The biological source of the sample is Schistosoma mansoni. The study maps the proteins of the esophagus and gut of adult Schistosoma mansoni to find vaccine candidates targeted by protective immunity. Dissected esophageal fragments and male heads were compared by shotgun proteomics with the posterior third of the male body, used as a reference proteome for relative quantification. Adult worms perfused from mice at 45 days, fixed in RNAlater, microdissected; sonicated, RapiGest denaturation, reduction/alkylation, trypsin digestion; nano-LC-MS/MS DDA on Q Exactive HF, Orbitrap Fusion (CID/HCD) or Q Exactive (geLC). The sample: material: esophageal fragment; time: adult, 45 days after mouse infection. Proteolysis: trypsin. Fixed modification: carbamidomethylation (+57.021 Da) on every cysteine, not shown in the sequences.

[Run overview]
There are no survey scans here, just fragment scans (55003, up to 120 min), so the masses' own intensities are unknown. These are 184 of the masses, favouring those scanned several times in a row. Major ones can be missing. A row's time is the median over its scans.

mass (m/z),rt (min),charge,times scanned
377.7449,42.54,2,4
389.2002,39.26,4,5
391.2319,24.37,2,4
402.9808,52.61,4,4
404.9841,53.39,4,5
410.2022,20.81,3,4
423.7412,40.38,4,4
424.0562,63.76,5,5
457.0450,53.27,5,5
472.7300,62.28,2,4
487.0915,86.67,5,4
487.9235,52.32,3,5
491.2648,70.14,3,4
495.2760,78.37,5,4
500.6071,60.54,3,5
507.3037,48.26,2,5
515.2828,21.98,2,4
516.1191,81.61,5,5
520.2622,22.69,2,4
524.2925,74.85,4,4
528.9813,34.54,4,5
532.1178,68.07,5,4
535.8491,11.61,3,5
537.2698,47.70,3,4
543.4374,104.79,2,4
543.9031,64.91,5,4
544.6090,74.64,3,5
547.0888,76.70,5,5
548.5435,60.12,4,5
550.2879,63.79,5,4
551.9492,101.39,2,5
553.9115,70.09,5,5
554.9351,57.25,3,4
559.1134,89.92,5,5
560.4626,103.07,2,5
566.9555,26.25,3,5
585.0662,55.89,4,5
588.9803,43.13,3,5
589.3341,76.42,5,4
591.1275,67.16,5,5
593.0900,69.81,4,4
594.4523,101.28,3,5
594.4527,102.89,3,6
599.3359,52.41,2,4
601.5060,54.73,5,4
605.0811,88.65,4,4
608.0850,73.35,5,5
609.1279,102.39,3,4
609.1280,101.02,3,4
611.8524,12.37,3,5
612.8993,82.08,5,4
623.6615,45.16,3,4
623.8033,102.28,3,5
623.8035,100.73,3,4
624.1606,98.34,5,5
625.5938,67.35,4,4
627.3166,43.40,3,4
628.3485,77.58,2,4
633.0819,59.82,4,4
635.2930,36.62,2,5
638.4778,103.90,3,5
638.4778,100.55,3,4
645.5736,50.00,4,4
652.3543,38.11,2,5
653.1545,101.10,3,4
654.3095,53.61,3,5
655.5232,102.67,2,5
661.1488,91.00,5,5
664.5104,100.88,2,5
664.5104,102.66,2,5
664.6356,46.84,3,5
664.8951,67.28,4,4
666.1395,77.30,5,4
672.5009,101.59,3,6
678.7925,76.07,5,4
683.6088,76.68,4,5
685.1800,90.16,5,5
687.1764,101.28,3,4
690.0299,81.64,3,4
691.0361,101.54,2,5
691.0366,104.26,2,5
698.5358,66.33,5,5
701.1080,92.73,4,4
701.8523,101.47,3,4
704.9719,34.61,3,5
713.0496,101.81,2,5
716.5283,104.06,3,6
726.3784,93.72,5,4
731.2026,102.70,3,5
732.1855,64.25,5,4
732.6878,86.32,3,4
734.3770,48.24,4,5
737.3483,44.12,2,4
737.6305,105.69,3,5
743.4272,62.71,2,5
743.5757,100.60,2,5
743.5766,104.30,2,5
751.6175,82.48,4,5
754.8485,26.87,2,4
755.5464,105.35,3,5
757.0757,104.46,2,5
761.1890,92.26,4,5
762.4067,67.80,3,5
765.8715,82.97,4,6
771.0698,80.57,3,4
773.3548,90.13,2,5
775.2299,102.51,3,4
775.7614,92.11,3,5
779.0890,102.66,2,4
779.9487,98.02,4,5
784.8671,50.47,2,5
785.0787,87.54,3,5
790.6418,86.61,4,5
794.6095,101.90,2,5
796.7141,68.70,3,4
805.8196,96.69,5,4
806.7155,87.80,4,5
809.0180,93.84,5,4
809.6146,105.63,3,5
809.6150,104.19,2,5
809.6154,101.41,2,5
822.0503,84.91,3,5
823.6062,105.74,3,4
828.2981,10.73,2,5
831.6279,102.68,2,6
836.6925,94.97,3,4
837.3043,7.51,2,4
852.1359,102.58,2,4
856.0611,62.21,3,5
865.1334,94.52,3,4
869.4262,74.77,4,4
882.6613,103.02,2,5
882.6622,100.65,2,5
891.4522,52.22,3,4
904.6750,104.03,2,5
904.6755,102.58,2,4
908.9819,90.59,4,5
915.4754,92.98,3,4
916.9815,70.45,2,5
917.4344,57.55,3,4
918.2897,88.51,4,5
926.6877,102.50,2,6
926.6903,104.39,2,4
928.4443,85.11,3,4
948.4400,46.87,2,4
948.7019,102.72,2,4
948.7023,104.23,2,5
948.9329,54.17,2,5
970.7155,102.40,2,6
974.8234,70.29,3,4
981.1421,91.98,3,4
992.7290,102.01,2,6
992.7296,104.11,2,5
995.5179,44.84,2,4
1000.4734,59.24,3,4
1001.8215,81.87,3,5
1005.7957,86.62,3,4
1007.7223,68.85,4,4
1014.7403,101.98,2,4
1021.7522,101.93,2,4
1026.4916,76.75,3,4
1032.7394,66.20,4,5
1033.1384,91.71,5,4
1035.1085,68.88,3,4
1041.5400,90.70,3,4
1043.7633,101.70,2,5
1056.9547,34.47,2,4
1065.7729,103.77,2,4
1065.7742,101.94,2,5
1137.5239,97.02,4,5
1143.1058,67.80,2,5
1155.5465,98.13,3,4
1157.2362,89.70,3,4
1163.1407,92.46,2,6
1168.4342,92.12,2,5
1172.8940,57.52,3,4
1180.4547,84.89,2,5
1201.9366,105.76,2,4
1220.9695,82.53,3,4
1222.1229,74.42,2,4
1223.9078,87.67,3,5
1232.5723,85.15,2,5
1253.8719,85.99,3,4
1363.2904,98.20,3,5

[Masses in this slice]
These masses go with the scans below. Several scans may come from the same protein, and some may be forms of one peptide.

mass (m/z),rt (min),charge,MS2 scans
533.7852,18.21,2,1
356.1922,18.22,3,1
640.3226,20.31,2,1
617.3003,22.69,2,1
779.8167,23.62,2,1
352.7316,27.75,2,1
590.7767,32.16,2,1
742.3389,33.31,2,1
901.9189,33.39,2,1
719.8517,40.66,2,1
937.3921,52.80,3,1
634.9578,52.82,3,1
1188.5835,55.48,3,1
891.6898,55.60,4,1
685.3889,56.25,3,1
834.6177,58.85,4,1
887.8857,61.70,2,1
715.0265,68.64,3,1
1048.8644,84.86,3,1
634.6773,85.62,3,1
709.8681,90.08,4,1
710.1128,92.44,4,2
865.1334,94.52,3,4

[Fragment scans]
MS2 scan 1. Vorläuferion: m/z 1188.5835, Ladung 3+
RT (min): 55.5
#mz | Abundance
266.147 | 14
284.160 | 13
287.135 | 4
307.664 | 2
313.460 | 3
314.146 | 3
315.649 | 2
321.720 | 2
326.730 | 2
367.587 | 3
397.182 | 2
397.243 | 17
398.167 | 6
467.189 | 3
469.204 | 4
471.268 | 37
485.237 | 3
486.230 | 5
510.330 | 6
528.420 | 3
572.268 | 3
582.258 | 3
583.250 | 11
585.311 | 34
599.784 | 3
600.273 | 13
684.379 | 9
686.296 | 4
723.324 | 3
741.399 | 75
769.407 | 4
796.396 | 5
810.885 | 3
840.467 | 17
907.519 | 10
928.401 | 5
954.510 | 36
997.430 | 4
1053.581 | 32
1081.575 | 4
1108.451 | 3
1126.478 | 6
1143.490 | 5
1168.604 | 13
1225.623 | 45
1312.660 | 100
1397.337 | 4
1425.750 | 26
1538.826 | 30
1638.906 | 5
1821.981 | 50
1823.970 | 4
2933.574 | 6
Likeliest peptide: QASQANPVDSSAENQSQPSVLISGDVNVGVNPAQR
Probability correct: 0.99
Fragment ions: 284.160 internal-PSV, 287.135 b3, 314.146 internal-QAN, 397.182 b4-H2O, 397.243 internal-PSVL, 398.167 b4-NH3, 469.204 b5-NH3, 471.268 y4, 486.230 b5, 510.330 internal-PSVLI, 582.258 b6-H2O, 583.250 b6-NH3, 585.311 y5, 600.273 b6, 684.379 y6, 741.399 y7, 796.396 b8, 840.467 y8, 954.510 y9, 1053.581 y10, 1168.604 y11, 1225.623 y12, 1312.660 y13, 1425.750 y14, 1538.826 y15, 1821.981 y18

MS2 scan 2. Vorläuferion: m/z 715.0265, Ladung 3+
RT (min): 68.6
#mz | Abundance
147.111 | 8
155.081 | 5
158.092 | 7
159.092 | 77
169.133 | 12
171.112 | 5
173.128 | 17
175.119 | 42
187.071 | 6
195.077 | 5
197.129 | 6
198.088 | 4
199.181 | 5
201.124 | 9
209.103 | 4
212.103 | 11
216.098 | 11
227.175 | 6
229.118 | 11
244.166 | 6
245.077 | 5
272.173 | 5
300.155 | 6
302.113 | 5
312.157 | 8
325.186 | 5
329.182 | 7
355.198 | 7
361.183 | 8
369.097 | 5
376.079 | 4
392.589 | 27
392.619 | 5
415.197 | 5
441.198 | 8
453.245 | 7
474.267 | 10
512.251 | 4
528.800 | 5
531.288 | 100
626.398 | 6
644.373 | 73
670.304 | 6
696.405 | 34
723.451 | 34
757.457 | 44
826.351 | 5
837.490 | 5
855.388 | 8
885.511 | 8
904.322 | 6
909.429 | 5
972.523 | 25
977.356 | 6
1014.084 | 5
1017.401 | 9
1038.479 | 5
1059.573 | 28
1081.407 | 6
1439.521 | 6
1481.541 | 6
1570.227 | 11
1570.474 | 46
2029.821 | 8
Likeliest peptide: IDWPVDETQSSQLIGLADR
Probability correct: 0.99
Fragment ions: 158.092 y1-NH3, 159.092 imm(W), 169.133 internal-PV-CO, 171.112 internal-IG, 175.119 y1, 187.071 internal-AD, 197.129 internal-PV, 198.088 internal-QS-H2O, 199.181 internal-LI-CO, 201.124 a2, 216.098 internal-QS, 227.175 internal-LI, 229.118 b2, 245.077 internal-DE, 300.155 internal-LAD, 302.113 internal-DW, 312.157 internal-PVD, 329.182 internal-SQL, 361.183 y3, 415.197 b3, 441.198 internal-PVDE, 474.267 y4, 512.251 b4, 531.288 y5, 644.373 y6, 670.304 internal-PVDETQ, 757.457 y7, 855.388 b7, 885.511 y8, 1059.573 y10

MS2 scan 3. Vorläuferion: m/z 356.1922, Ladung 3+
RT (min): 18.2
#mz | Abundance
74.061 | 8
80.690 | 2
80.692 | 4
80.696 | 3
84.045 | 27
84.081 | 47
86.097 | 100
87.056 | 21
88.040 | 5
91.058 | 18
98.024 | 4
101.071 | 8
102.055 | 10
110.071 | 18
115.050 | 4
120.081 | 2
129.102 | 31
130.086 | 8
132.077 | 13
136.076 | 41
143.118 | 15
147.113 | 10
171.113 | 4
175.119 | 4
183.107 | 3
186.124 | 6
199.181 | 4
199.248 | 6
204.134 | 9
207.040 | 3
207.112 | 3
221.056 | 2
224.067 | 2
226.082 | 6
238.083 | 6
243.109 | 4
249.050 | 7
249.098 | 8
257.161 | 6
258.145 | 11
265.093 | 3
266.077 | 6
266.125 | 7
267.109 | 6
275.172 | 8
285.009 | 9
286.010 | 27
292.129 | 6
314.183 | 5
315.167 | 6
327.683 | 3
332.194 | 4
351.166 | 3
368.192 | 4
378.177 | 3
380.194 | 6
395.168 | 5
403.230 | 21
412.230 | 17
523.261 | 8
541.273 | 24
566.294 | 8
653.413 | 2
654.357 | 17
Likeliest peptide: NQGLIEHQK
Probability correct: 0.99
Fragment ions: 74.061 y1 2+, 84.045 imm(E-H2O), 84.081 imm(K-NH3), 86.097 imm(L/I), 87.056 a1, 101.071 imm(Q), 102.055 imm(E), 110.071 imm(H), 129.102 y1-H2O, 130.086 y1-NH3, 147.113 y1, 226.082 b2-NH3, 243.109 b2, 257.161 y2-H2O, 258.145 y2-NH3, 275.172 y2, 327.683 y5 2+, 380.194 internal-IEH, 395.168 internal-EHQ, 412.230 y3, 523.261 y4-H2O, 541.273 y4, 654.357 y5

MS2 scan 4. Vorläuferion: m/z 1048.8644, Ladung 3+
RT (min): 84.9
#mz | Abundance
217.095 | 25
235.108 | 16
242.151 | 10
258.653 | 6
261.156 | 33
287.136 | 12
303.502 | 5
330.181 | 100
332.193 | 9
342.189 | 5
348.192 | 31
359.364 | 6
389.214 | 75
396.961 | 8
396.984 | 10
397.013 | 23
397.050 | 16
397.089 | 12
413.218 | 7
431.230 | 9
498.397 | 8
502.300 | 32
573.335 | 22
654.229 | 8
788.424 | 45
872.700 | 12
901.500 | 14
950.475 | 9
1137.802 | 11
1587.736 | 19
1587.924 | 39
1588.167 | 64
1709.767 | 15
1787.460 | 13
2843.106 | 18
Likeliest peptide: FSLLTGQTEFGDTVDRFDLTLSQALGAGGK
Probability correct: 0.90
Fragment ions: 217.095 b2-H2O, 235.108 b2, 242.151 internal-ALG, 261.156 y3, 287.136 internal-TGQ, 330.181 b3-H2O, 332.193 y4, 348.192 b3, 389.214 y5, 502.300 y6, 573.335 y7, 788.424 y9

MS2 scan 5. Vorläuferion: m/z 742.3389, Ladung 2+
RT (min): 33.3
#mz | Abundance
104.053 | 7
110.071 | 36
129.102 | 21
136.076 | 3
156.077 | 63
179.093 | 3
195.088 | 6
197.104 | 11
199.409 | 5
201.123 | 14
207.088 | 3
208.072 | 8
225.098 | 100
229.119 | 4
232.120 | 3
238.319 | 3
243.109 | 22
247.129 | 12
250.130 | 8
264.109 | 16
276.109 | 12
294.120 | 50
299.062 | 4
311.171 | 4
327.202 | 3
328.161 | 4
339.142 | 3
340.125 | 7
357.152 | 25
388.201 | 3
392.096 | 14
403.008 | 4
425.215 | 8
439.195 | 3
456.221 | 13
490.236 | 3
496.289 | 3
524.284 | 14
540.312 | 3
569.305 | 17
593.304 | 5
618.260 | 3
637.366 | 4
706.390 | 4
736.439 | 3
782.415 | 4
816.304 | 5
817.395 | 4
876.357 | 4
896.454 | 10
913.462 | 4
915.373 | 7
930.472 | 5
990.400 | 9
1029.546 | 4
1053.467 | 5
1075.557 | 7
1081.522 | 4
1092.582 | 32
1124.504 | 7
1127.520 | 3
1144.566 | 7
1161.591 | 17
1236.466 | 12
Likeliest peptide: SHS(ph)PVNNVLVNSH
Probability correct: 0.99
Fragment ions: 110.071 imm(H), 156.077 y1, 197.104 a2, 207.088 b2-H2O, 225.098 b2, 243.109 y2, 294.120 b3-H3PO4, 311.171 internal-PVN, 327.202 internal-NVL, 328.161 internal-VNN, 339.142 y3-H2O, 340.125 y3-NH3, 357.152 y3, 392.096 b3, 425.215 internal-PVNN, 439.195 y4-NH3, 456.221 y4, 524.284 internal-PVNNV, 569.305 y5, 637.366 internal-PVNNVL, 782.415 y7, 816.304 b7, 817.395 b8-H3PO4, 896.454 y8, 915.373 b8, 930.472 b9-H3PO4, 1029.546 b10-H3PO4, 1075.557 y10-NH3, 1092.582 y10, 1127.520 b10, 1161.591 y11-H3PO4

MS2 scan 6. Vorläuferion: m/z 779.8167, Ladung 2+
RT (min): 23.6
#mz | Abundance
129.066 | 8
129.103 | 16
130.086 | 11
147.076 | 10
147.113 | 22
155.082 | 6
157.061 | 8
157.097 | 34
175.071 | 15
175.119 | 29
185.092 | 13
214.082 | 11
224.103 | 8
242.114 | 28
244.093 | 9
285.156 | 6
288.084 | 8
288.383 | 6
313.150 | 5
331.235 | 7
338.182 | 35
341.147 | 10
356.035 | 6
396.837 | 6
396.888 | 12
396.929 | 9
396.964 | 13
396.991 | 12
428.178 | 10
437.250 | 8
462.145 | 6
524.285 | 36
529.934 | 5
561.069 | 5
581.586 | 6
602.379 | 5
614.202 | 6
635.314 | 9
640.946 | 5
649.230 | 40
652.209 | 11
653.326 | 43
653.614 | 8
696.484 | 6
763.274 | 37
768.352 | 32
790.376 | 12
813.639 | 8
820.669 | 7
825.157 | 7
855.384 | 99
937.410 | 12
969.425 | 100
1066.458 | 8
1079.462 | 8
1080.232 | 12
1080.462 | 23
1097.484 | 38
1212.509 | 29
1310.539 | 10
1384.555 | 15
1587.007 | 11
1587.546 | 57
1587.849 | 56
Likeliest peptide: SSGDDQNSDESVYR
Probability correct: 0.99
Fragment ions: 147.076 a2, 157.061 b2-H2O, 175.071 b2, 175.119 y1, 214.082 b3-H2O, 244.093 internal-DQ, 288.084 internal-GDD, 338.182 y2, 437.250 y3, 462.145 b5, 524.285 y4, 635.314 y5-H2O, 653.326 y5, 768.352 y6, 855.384 y7, 969.425 y8, 1080.462 y9-NH3, 1097.484 y9, 1212.509 y10, 1384.555 y12

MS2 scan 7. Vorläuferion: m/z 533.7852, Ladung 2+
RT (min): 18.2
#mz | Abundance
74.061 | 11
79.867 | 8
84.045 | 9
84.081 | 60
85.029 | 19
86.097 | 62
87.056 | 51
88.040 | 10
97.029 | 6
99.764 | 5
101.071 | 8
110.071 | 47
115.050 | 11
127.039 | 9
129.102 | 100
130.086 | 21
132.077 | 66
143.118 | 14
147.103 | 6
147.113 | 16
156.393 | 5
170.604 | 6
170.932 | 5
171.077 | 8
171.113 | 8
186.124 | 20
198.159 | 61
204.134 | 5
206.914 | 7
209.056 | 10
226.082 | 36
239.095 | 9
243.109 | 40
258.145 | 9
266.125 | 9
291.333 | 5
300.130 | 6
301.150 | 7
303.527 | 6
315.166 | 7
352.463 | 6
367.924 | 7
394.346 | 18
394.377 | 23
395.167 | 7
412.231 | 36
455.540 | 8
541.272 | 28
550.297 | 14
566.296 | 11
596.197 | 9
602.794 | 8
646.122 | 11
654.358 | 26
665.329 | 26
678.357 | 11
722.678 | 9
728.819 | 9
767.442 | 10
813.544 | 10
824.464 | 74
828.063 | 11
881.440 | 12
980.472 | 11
Same neutral mass as scan 3, at another charge and at about the same time. The peaks in common include that scan's b2, y1, y3, y4 and y5.
Likeliest peptide: NQGLIEHQK
Probability correct: 0.99
Fragment ions: 84.045 imm(E-H2O), 84.081 imm(K-NH3), 86.097 imm(L/I), 87.056 a1, 101.071 imm(Q), 110.071 imm(H), 129.102 y1-H2O, 130.086 y1-NH3, 147.113 y1, 226.082 b2-NH3, 243.109 b2, 258.145 y2-NH3, 300.130 b3, 395.167 internal-EHQ, 412.231 y3, 541.272 y4, 654.358 y5, 767.442 y6, 824.464 y7

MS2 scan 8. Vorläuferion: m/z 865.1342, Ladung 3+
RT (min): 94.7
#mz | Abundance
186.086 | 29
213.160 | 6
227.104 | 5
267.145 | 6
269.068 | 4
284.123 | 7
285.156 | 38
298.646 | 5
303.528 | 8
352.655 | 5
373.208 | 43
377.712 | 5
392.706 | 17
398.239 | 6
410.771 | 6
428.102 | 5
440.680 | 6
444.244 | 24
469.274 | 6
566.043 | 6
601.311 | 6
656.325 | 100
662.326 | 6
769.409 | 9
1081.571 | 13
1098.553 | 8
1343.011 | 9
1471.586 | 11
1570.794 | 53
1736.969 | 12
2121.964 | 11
Likeliest peptide: NAVLAIFTIYKNFESLIPDAPEK
Probability correct: 0.90
Fragment ions: 186.086 b2, 213.160 internal-VL, 227.104 internal-PE, 267.145 b3-H2O, 284.123 internal-PDA, 285.156 b3, 373.208 y3, 398.239 b4, 444.244 y4, 469.274 b5, 656.325 y6, 769.409 y7, 1098.553 y10

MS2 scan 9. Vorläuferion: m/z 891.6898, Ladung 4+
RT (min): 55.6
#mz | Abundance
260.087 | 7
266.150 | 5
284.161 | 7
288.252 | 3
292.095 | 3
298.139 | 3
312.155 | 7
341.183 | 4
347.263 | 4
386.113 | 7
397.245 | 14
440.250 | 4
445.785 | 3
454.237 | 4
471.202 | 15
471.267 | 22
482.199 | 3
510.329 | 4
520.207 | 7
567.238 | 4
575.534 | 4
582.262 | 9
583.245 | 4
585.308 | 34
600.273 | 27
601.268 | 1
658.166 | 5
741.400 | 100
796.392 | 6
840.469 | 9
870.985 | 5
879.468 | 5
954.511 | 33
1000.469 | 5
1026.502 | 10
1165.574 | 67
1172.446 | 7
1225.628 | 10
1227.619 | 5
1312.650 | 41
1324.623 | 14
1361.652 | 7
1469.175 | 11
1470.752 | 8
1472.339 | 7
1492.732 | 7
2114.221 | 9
The same neutral mass as scan 1, in a different charge state and at about the same time. The peaks in common include scan 1's b8, y4, y5, y7, y8, y9, y12 and y13.
Likeliest peptide: QASQANPVDSSAENQSQPSVLISGDVNVGVNPAQR
Probability correct: 0.90
Fragment ions: 260.087 internal-SGD, 266.150 internal-PSV-H2O, 284.161 internal-PSV, 312.155 internal-PVD, 397.245 internal-PSVL, 454.237 y4-NH3, 471.267 y4, 510.329 internal-PSVLI, 582.262 b6-H2O, 583.245 b6-NH3, 585.308 y5, 600.273 b6, 741.400 y7, 796.392 b8, 840.469 y8, 954.511 y9, 1225.628 y12, 1312.650 y13

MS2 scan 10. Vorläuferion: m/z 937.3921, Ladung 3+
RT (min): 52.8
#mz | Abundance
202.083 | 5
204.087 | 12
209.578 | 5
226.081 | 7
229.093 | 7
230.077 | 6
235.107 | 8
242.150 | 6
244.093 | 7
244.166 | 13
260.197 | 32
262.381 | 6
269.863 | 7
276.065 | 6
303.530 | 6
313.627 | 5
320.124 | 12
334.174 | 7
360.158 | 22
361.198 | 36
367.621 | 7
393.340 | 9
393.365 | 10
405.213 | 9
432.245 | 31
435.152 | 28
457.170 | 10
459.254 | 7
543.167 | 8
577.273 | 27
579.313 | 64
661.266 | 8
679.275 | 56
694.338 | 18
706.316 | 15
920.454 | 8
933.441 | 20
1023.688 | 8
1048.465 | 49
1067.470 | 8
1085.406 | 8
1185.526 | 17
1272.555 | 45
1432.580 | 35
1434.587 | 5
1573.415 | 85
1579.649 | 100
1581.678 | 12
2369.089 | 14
Likeliest peptide: VSNNDENEESIFCSHDNIESEWR
Probability correct: 0.90
Fragment ions: 361.198 y2, 577.273 y4, 706.316 y5, 933.441 y7, 1048.465 y8, 1185.526 y9, 1272.555 y10, 1432.580 y11, 1579.649 y12

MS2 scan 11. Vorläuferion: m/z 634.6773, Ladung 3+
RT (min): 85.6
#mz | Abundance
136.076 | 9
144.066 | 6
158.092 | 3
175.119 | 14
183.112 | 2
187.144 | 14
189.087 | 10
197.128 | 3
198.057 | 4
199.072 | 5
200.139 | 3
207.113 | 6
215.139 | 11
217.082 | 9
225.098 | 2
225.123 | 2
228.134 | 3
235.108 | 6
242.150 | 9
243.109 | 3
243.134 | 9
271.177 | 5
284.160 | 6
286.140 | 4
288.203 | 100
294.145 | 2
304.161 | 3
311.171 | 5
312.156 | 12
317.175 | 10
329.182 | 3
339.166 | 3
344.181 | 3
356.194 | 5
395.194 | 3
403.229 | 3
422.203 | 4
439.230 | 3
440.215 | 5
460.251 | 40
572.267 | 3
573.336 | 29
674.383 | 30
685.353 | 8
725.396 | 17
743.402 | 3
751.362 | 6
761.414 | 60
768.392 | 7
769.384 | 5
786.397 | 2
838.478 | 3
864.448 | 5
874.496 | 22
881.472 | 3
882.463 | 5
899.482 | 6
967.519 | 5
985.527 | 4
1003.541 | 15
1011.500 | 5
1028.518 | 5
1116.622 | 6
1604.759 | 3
Likeliest peptide: DTLQNLTLELSTLGDLR
Probability correct: 0.99
Fragment ions: 158.092 y1-NH3, 175.119 y1, 187.144 internal-TL-CO, 189.087 a2, 197.128 internal-TL-H2O, 199.072 b2-H2O, 200.139 internal-NL-CO, 215.139 internal-TL, 217.082 b2, 225.123 internal-LE-H2O, 228.134 internal-NL, 242.150 internal-LQ, 243.109 internal-QN, 243.134 internal-LE, 271.177 y2-NH3, 286.140 internal-LGD, 288.203 y2, 312.156 b3-H2O, 329.182 y6-NH3 2+, 344.181 internal-TLE, 356.194 internal-LQN, 403.229 y3, 440.215 b4-H2O, 460.251 y4, 572.267 b5, 573.336 y5, 674.383 y6, 685.353 b6, 743.402 y7-H2O, 761.414 y7, 768.392 b7-H2O, 786.397 b7, 874.496 y8, 881.472 b8-H2O, 882.463 b8-NH3, 899.482 b8, 985.527 y9-H2O, 1003.541 y9, 1011.500 b9-NH3, 1028.518 b9, 1116.622 y10

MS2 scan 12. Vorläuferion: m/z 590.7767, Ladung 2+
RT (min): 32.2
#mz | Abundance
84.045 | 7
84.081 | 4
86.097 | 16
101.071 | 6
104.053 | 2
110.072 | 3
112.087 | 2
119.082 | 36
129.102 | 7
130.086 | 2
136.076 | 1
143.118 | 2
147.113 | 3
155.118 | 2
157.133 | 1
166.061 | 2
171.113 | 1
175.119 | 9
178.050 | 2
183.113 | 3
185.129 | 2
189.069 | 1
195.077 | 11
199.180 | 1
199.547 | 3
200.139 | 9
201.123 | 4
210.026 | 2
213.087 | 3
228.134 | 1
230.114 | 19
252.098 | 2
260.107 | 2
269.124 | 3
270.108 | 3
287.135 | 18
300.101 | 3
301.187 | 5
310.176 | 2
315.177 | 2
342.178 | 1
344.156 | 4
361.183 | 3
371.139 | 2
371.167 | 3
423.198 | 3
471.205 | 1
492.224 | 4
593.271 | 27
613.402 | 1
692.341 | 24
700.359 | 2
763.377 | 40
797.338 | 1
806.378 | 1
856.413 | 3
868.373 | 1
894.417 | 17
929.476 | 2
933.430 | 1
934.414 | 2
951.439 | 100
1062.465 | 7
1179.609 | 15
Likeliest peptide: TQGMAVTMGER
Probability correct: 0.99
Fragment ions: 84.045 imm(E-H2O), 101.071 imm(Q), 104.053 imm(M), 112.087 imm(R-NH3), 143.118 internal-AV-CO, 171.113 internal-AV, 175.119 y1, 183.113 internal-VT-H2O, 189.069 internal-GM, 201.123 internal-VT, 213.087 b2-NH3, 230.114 b2, 260.107 internal-GMA, 269.124 b3-H2O, 270.108 b3-NH3, 287.135 b3, 344.156 y3-NH3, 361.183 y3, 471.205 b5-H2O, 492.224 y4, 593.271 y5, 692.341 y6, 763.377 y7, 894.417 y8, 933.430 y9-H2O, 934.414 y9-NH3, 951.439 y9, 1062.465 y10-NH3

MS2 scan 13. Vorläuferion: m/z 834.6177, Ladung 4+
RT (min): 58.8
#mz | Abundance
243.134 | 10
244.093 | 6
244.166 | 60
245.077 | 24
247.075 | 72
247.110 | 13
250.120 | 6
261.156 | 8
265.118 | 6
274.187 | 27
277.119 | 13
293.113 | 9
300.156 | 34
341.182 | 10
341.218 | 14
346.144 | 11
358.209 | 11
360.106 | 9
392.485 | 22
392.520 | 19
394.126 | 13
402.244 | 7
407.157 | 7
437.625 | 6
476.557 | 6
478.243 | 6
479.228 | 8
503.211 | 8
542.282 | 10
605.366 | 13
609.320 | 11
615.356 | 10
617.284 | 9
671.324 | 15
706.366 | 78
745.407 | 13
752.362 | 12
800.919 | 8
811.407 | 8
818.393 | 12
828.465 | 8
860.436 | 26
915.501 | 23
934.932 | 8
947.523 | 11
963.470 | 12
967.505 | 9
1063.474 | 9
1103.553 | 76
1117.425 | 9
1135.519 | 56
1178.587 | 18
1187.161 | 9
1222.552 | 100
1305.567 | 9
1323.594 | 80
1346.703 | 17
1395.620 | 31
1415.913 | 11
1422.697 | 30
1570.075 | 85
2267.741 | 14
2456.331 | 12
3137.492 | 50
Likeliest peptide: LADLEEFEDENYEYDDELGSVDHIHNPK
Probability correct: 0.90
Fragment ions: 244.166 y2, 300.156 b3, 341.182 y3-NH3, 358.209 y3, 360.106 internal-DDE, 394.126 internal-YDD, 407.157 internal-ENY, 478.243 y4-NH3, 542.282 b5, 671.324 b6, 745.407 y6, 818.393 b7, 860.436 y7, 1103.553 y10
Likely interfering peptide: LGVSANSVHGYVIGEHGDSSVAVWSNVNVAGVR [z=4] - 274.187 y2, 402.244 y4, 615.356 y6, 828.465 y8, 915.501 y9

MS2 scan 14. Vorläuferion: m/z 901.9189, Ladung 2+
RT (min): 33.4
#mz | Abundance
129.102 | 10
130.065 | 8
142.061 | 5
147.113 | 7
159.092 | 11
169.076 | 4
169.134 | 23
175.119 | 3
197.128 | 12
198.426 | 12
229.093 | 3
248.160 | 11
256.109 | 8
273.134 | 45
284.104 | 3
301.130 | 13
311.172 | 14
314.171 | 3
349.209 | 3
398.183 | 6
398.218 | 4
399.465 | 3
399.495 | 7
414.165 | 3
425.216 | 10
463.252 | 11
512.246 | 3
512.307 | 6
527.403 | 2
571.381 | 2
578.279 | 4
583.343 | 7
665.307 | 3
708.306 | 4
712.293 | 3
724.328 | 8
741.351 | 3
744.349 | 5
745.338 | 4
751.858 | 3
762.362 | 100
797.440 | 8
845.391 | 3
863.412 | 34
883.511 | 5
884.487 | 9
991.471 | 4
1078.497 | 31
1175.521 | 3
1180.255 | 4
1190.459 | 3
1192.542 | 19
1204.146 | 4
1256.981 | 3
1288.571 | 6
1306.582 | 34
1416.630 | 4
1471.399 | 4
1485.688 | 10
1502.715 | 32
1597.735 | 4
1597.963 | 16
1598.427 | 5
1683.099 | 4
Likeliest peptide: NWPVNNSQTPSDNTTK
Probability correct: 0.99
Fragment ions: 129.102 y1-H2O, 147.113 y1, 159.092 imm(W), 169.134 internal-PV-CO, 197.128 internal-PV, 229.093 internal-NN, 248.160 y2, 273.134 a2, 284.104 b2-NH3, 301.130 b2, 311.172 internal-PVN, 349.209 y3, 398.183 b3, 414.165 internal-PSDN, 425.216 internal-PVNN, 463.252 y4, 512.246 internal-PVNNS, 578.279 y5, 665.307 y6, 708.306 b6-NH3, 744.349 y7-H2O, 745.338 y7-NH3, 751.858 y14 2+, 762.362 y7, 845.391 y8-H2O, 863.412 y8, 991.471 y9, 1078.497 y10, 1175.521 y11-NH3, 1192.542 y11, 1288.571 y12-H2O, 1306.582 y12, 1485.688 y14-NH3, 1502.715 y14

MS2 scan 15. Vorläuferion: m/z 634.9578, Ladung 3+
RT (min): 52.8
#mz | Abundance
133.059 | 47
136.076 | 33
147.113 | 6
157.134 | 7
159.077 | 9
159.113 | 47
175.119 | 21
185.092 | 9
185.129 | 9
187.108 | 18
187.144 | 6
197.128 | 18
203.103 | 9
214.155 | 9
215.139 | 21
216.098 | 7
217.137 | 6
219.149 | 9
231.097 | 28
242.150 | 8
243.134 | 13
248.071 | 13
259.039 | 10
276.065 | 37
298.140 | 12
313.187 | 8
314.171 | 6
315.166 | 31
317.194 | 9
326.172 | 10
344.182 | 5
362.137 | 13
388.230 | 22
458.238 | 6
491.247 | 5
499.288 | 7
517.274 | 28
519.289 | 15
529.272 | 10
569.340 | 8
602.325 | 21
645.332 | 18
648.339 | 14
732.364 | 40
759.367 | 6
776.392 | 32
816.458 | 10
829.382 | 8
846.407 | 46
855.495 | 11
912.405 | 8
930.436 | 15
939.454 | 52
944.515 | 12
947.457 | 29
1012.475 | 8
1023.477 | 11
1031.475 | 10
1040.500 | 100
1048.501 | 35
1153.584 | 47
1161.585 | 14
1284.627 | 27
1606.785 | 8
Likeliest peptide: DCLTEMLTYQESERK
Probability correct: 0.99
Fragment ions: 136.076 imm(Y), 147.113 y1, 248.071 a2, 276.065 b2, 326.172 internal-LTE-H2O, 344.182 internal-LTE, 362.137 internal-TEM, 519.289 y4, 759.367 y6-NH3, 776.392 y6, 939.454 y7, 1023.477 y8-NH3, 1040.500 y8, 1153.584 y9, 1284.627 y10
Likely interfering peptide: SVQLAIEITTNSQEAAAR [z=3] - 175.119 y1, 187.108 b2, 315.166 b3, 317.194 y3, 388.230 y4, 499.288 b5, 517.274 y5, 645.332 y6, 732.364 y7, 846.407 y8, 947.457 y9, 1048.501 y10, 1161.585 y11

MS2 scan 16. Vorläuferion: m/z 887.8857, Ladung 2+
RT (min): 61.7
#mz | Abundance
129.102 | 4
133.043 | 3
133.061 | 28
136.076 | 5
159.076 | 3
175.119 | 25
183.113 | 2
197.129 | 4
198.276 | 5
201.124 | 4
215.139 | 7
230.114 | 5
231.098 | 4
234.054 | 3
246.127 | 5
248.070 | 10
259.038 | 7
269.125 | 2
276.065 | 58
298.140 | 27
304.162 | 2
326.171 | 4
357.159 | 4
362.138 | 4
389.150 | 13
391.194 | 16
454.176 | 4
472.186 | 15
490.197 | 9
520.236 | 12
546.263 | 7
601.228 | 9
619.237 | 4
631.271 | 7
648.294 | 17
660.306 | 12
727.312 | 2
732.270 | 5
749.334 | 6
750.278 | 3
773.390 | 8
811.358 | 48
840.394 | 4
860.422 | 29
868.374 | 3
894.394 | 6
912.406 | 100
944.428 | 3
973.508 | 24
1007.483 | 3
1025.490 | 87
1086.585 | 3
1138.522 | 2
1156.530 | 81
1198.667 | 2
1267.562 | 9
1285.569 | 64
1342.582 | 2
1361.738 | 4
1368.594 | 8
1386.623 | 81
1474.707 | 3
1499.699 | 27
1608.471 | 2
Compared with scan 15, this peptide measures about 128.09 Da lighter. Recurring here: scan 15's b2. Moved by the same mass: scan 15's y4 to 391.194 (y3 here), y6 to 648.294 (y5 here), y7 to 811.358 (y6 here), y8 to 912.406 (y7 here), y9 to 1025.490 (y8 here).
Likeliest peptide: DCLTEMLTYQESER
Probability correct: 0.99
Fragment ions: 133.043 imm(C(cam)), 136.076 imm(Y), 175.119 y1, 197.129 internal-LT-H2O, 215.139 internal-LT, 231.098 internal-TE, 248.070 a2, 276.065 b2, 304.162 y2, 362.138 internal-TEM, 389.150 b3, 391.194 y3, 472.186 b4-H2O, 490.197 b4, 520.236 y4, 601.228 b5-H2O, 619.237 b5, 631.271 y5-NH3, 648.294 y5, 732.270 b6-H2O, 750.278 b6, 811.358 y6, 894.394 y7-H2O, 912.406 y7, 1007.483 y8-H2O, 1025.490 y8, 1138.522 y9-H2O, 1156.530 y9, 1267.562 y10-H2O, 1285.569 y10, 1386.623 y11, 1499.699 y12
Likely interfering peptide: TQSGSPSEGILQSGDEILSINGENAR [z=3] - 230.114 b2, 546.263 y5, 660.306 y6, 773.390 y7, 860.422 y8, 944.428 b10, 973.508 y9, 1086.585 y10, 1474.707 y14

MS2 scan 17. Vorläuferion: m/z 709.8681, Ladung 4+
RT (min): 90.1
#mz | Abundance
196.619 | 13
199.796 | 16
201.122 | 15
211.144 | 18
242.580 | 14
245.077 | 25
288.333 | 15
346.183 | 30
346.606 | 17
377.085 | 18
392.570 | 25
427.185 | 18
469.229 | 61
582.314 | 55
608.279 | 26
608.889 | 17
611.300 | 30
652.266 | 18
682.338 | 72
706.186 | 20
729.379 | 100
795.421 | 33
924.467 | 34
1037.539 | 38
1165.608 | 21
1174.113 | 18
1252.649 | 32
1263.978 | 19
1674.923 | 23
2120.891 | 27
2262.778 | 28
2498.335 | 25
Likeliest peptide: PIEELFVQSIDELASQIELAHQNGR
Probability correct: 0.99
Fragment ions: 201.122 internal-SI, 211.144 b2, 245.077 internal-DE, 346.183 y3, 469.229 b4, 582.314 b5, 611.300 y5, 682.338 y6, 729.379 b6, 795.421 y7, 924.467 y8, 1037.539 y9, 1165.608 y10, 1252.649 y11

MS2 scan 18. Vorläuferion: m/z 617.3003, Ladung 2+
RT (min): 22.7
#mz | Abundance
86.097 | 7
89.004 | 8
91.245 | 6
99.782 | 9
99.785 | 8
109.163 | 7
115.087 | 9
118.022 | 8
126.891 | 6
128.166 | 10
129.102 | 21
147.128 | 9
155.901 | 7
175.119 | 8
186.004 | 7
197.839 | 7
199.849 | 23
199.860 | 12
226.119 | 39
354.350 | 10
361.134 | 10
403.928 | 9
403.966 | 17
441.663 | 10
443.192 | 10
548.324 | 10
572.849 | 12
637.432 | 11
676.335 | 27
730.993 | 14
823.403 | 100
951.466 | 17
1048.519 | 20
Likeliest peptide: ANPQFTSQGQR
Probability correct: 0.99
Fragment ions: 175.119 y1, 676.335 y6, 823.403 y7, 951.466 y8, 1048.519 y9

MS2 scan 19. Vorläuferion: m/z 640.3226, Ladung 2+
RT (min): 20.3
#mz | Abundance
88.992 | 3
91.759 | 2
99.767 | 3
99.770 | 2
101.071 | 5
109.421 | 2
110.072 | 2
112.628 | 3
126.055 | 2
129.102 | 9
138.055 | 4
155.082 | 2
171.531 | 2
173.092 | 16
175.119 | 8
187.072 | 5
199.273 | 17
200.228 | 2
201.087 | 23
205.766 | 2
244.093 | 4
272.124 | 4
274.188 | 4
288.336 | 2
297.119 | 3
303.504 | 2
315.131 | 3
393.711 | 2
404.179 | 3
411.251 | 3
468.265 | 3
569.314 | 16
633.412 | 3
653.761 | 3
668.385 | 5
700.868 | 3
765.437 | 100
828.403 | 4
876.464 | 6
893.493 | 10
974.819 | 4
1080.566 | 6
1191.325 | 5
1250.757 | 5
Likeliest peptide: AEADQPVTGHVR
Probability correct: 0.99
Fragment ions: 101.071 imm(Q), 110.072 imm(H), 173.092 a2, 175.119 y1, 187.072 internal-AD, 201.087 b2, 244.093 internal-DQ, 272.124 b3, 274.188 y2, 315.131 internal-ADQ, 411.251 y3, 468.265 y4, 569.314 y5, 668.385 y6, 765.437 y7, 876.464 y8-NH3, 893.493 y8

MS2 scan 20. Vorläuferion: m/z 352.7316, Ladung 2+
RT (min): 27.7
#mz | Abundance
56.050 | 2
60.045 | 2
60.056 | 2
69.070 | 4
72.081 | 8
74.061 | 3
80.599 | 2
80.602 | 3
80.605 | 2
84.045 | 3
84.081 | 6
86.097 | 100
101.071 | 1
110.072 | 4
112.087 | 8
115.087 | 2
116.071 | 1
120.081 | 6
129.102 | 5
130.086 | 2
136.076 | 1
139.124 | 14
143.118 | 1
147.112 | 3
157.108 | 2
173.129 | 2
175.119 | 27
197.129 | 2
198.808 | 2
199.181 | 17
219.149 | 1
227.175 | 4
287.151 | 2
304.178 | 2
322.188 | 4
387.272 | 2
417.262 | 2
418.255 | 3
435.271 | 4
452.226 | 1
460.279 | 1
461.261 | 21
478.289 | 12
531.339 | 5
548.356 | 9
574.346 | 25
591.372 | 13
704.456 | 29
Likeliest peptide: no peptide assigned

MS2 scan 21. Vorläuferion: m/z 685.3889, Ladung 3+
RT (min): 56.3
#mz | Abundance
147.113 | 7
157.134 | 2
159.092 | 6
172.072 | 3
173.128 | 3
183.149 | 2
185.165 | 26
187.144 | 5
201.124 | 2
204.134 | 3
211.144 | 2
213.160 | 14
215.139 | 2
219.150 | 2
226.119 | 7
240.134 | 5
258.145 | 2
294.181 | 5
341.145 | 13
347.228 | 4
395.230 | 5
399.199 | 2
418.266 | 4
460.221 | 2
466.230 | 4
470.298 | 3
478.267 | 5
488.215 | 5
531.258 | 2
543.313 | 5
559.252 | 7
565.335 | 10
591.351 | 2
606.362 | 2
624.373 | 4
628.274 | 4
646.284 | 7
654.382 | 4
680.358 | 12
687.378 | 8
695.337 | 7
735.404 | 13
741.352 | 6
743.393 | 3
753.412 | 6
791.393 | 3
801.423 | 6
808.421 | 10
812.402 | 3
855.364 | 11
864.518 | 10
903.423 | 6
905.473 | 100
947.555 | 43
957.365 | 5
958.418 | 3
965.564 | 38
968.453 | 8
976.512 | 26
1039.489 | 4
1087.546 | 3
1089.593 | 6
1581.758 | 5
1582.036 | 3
Likeliest peptide: LVEKPSPLTIAPQDFASIK
Probability correct: 0.99
Fragment ions: 147.113 y1, 183.149 internal-PL-CO, 185.165 a2, 187.144 internal-LT-CO, 201.124 y4-NH3 2+, 211.144 internal-PL, 213.160 b2, 215.139 internal-LT, 226.119 internal-PQ, 240.134 internal-EK-H2O, 258.145 internal-EK, 341.145 internal-PQD, 347.228 y3, 395.230 internal-PSPL, 418.266 y4, 470.298 b4, 488.215 internal-PQDF, 559.252 internal-PQDFA, 565.335 y5, 646.284 internal-PQDFAS, 654.382 b6, 680.358 y6, 735.404 y14-H2O 2+, 791.393 y7-NH3, 808.421 y7, 864.518 b8, 905.473 y8, 947.555 b9-H2O, 965.564 b9, 976.512 y9, 1089.593 y10

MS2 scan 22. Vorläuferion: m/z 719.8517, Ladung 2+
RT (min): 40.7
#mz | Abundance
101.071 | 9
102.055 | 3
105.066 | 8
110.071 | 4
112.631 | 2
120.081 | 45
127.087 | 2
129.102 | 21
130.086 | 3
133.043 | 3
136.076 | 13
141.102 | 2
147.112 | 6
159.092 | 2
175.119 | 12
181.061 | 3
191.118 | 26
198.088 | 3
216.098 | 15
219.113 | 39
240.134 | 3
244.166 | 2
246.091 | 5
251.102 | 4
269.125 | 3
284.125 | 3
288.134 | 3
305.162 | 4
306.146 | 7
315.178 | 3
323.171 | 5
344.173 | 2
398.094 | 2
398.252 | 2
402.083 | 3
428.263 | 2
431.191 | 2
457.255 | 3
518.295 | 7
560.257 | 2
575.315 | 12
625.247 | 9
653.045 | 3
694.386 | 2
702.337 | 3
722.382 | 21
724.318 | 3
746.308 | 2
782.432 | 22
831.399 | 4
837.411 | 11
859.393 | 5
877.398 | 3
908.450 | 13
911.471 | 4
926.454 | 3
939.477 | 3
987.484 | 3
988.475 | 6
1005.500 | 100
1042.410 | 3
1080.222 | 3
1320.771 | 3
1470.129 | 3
Likeliest peptide: FASQPADFGGSNLK
Probability correct: 0.99
Fragment ions: 101.071 imm(Q), 120.081 imm(F), 129.102 y1-H2O, 130.086 y1-NH3, 147.112 y1, 191.118 a2, 198.088 internal-SQ-H2O, 216.098 internal-SQ, 219.113 b2, 284.125 internal-PAD, 288.134 b3-H2O, 306.146 b3, 431.191 internal-PADF, 518.295 y5, 575.315 y6, 722.382 y7, 837.411 y8, 908.450 y9, 987.484 y10-H2O, 988.475 y10-NH3, 1005.500 y10

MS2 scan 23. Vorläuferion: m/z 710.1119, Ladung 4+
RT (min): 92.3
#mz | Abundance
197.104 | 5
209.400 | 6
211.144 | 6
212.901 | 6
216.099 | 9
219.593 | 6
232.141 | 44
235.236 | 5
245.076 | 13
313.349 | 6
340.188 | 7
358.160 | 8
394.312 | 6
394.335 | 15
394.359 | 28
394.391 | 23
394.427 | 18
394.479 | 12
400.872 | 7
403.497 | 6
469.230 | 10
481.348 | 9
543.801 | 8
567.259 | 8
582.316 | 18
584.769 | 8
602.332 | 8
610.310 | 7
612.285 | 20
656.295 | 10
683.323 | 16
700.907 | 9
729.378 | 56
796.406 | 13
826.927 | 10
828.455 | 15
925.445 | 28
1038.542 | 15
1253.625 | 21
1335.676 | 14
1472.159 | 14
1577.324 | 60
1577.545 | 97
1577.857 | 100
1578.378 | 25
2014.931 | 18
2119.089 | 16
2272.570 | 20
Against scan 17, this peptide measures about 0.98 Da heavier. Shared peaks include that scan's b2, b4, b5 and b6. Moved by the same mass: scan 17's y5 to 612.285, y6 to 683.323, y7 to 796.406, y8 to 925.445, y11 to 1253.625.
Likeliest peptide: PIEELFVQSIDELASQIELAHQN(deam)GR
Probability correct: 0.98
Fragment ions: 211.144 b2, 232.141 y2, 340.188 b3, 358.160 internal-IDE, 469.230 b4, 582.316 b5, 612.285 y5, 683.323 y6, 729.378 b6, 796.406 y7, 828.455 b7, 925.445 y8, 1038.542 y9, 1253.625 y11

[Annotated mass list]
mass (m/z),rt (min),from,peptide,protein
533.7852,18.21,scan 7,NQGLIEHQK,Coatomer subunit beta (A0A3Q0KKR9)
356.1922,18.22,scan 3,NQGLIEHQK,Coatomer subunit beta (A0A3Q0KKR9)
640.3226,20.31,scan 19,AEADQPVTGHVR,Coatomer subunit beta (A0A3Q0KKR9)
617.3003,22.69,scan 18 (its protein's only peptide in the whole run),ANPQFTSQGQR,Large ribosomal subunit protein mL52 (A0A5K4F1K2) (rests on one peptide)
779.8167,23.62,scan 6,SSGDDQNSDESVYR,Coatomer subunit beta (A0A3Q0KKR9)
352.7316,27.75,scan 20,unlabelled,-
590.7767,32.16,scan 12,TQGMAVTMGER,Coatomer subunit beta (A0A3Q0KKR9)
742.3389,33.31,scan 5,SHS(ph)PVNNVLVNSH,Coatomer subunit beta (A0A3Q0KKR9)
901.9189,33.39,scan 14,NWPVNNSQTPSDNTTK,Coatomer subunit beta (A0A3Q0KKR9)
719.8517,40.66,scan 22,FASQPADFGGSNLK,Cadherin domain-containing protein (A0A5K4EDH1)
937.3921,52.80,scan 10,VSNNDENEESIFCSHDNIESEWR,Cadherin domain-containing protein (A0A5K4EDH1)
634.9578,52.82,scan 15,DCLTEMLTYQESERK,Coatomer subunit beta (A0A3Q0KKR9)
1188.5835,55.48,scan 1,QASQANPVDSSAENQSQPSVLISGDVNVGVNPAQR,Coatomer subunit beta (A0A3Q0KKR9)
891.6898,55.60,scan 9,QASQANPVDSSAENQSQPSVLISGDVNVGVNPAQR,Coatomer subunit beta (A0A3Q0KKR9)
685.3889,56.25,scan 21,LVEKPSPLTIAPQDFASIK,Coatomer subunit beta (A0A3Q0KKR9)
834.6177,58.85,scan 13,LADLEEFEDENYEYDDELGSVDHIHNPK,Cadherin domain-containing protein (A0A5K4EDH1)
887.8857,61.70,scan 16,DCLTEMLTYQESER,Coatomer subunit beta (A0A3Q0KKR9)
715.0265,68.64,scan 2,IDWPVDETQSSQLIGLADR,Cadherin domain-containing protein (A0A5K4EDH1)
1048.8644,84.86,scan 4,FSLLTGQTEFGDTVDRFDLTLSQALGAGGK,Coatomer subunit beta (A0A3Q0KKR9)
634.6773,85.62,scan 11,DTLQNLTLELSTLGDLR,Coatomer subunit beta (A0A3Q0KKR9)
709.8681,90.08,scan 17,PIEELFVQSIDELASQIELAHQNGR,Thioredoxin domain-containing protein 17 (G4V5Q2)
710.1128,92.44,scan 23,PIEELFVQSIDELASQIELAHQN(deam)GR,Thioredoxin domain-containing protein 17 (G4V5Q2)
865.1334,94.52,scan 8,NAVLAIFTIYKNFESLIPDAPEK,Coatomer subunit beta (A0A3Q0KKR9)

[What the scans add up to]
- Scans 1, 3, 4, 5, 6, 7, 8, 9, 11, 12, 14, 15, 16, 19 and 21: 13 peptides of Coatomer subunit beta (A0A3Q0KKR9). These scans cover residues 153-175, 381-394, 513-547, 689-703, 710-718, 732-761, 811-846, 974-985, 990-1000, 1007-1022 and 1036-1048 of its 1048 residues.
- Scans 2, 10, 13 and 22: 4 peptides of Cadherin domain-containing protein (A0A5K4EDH1). These scans cover residues 407-429, 814-832, 1016-1029 and 1106-1133 of its 1169 residues.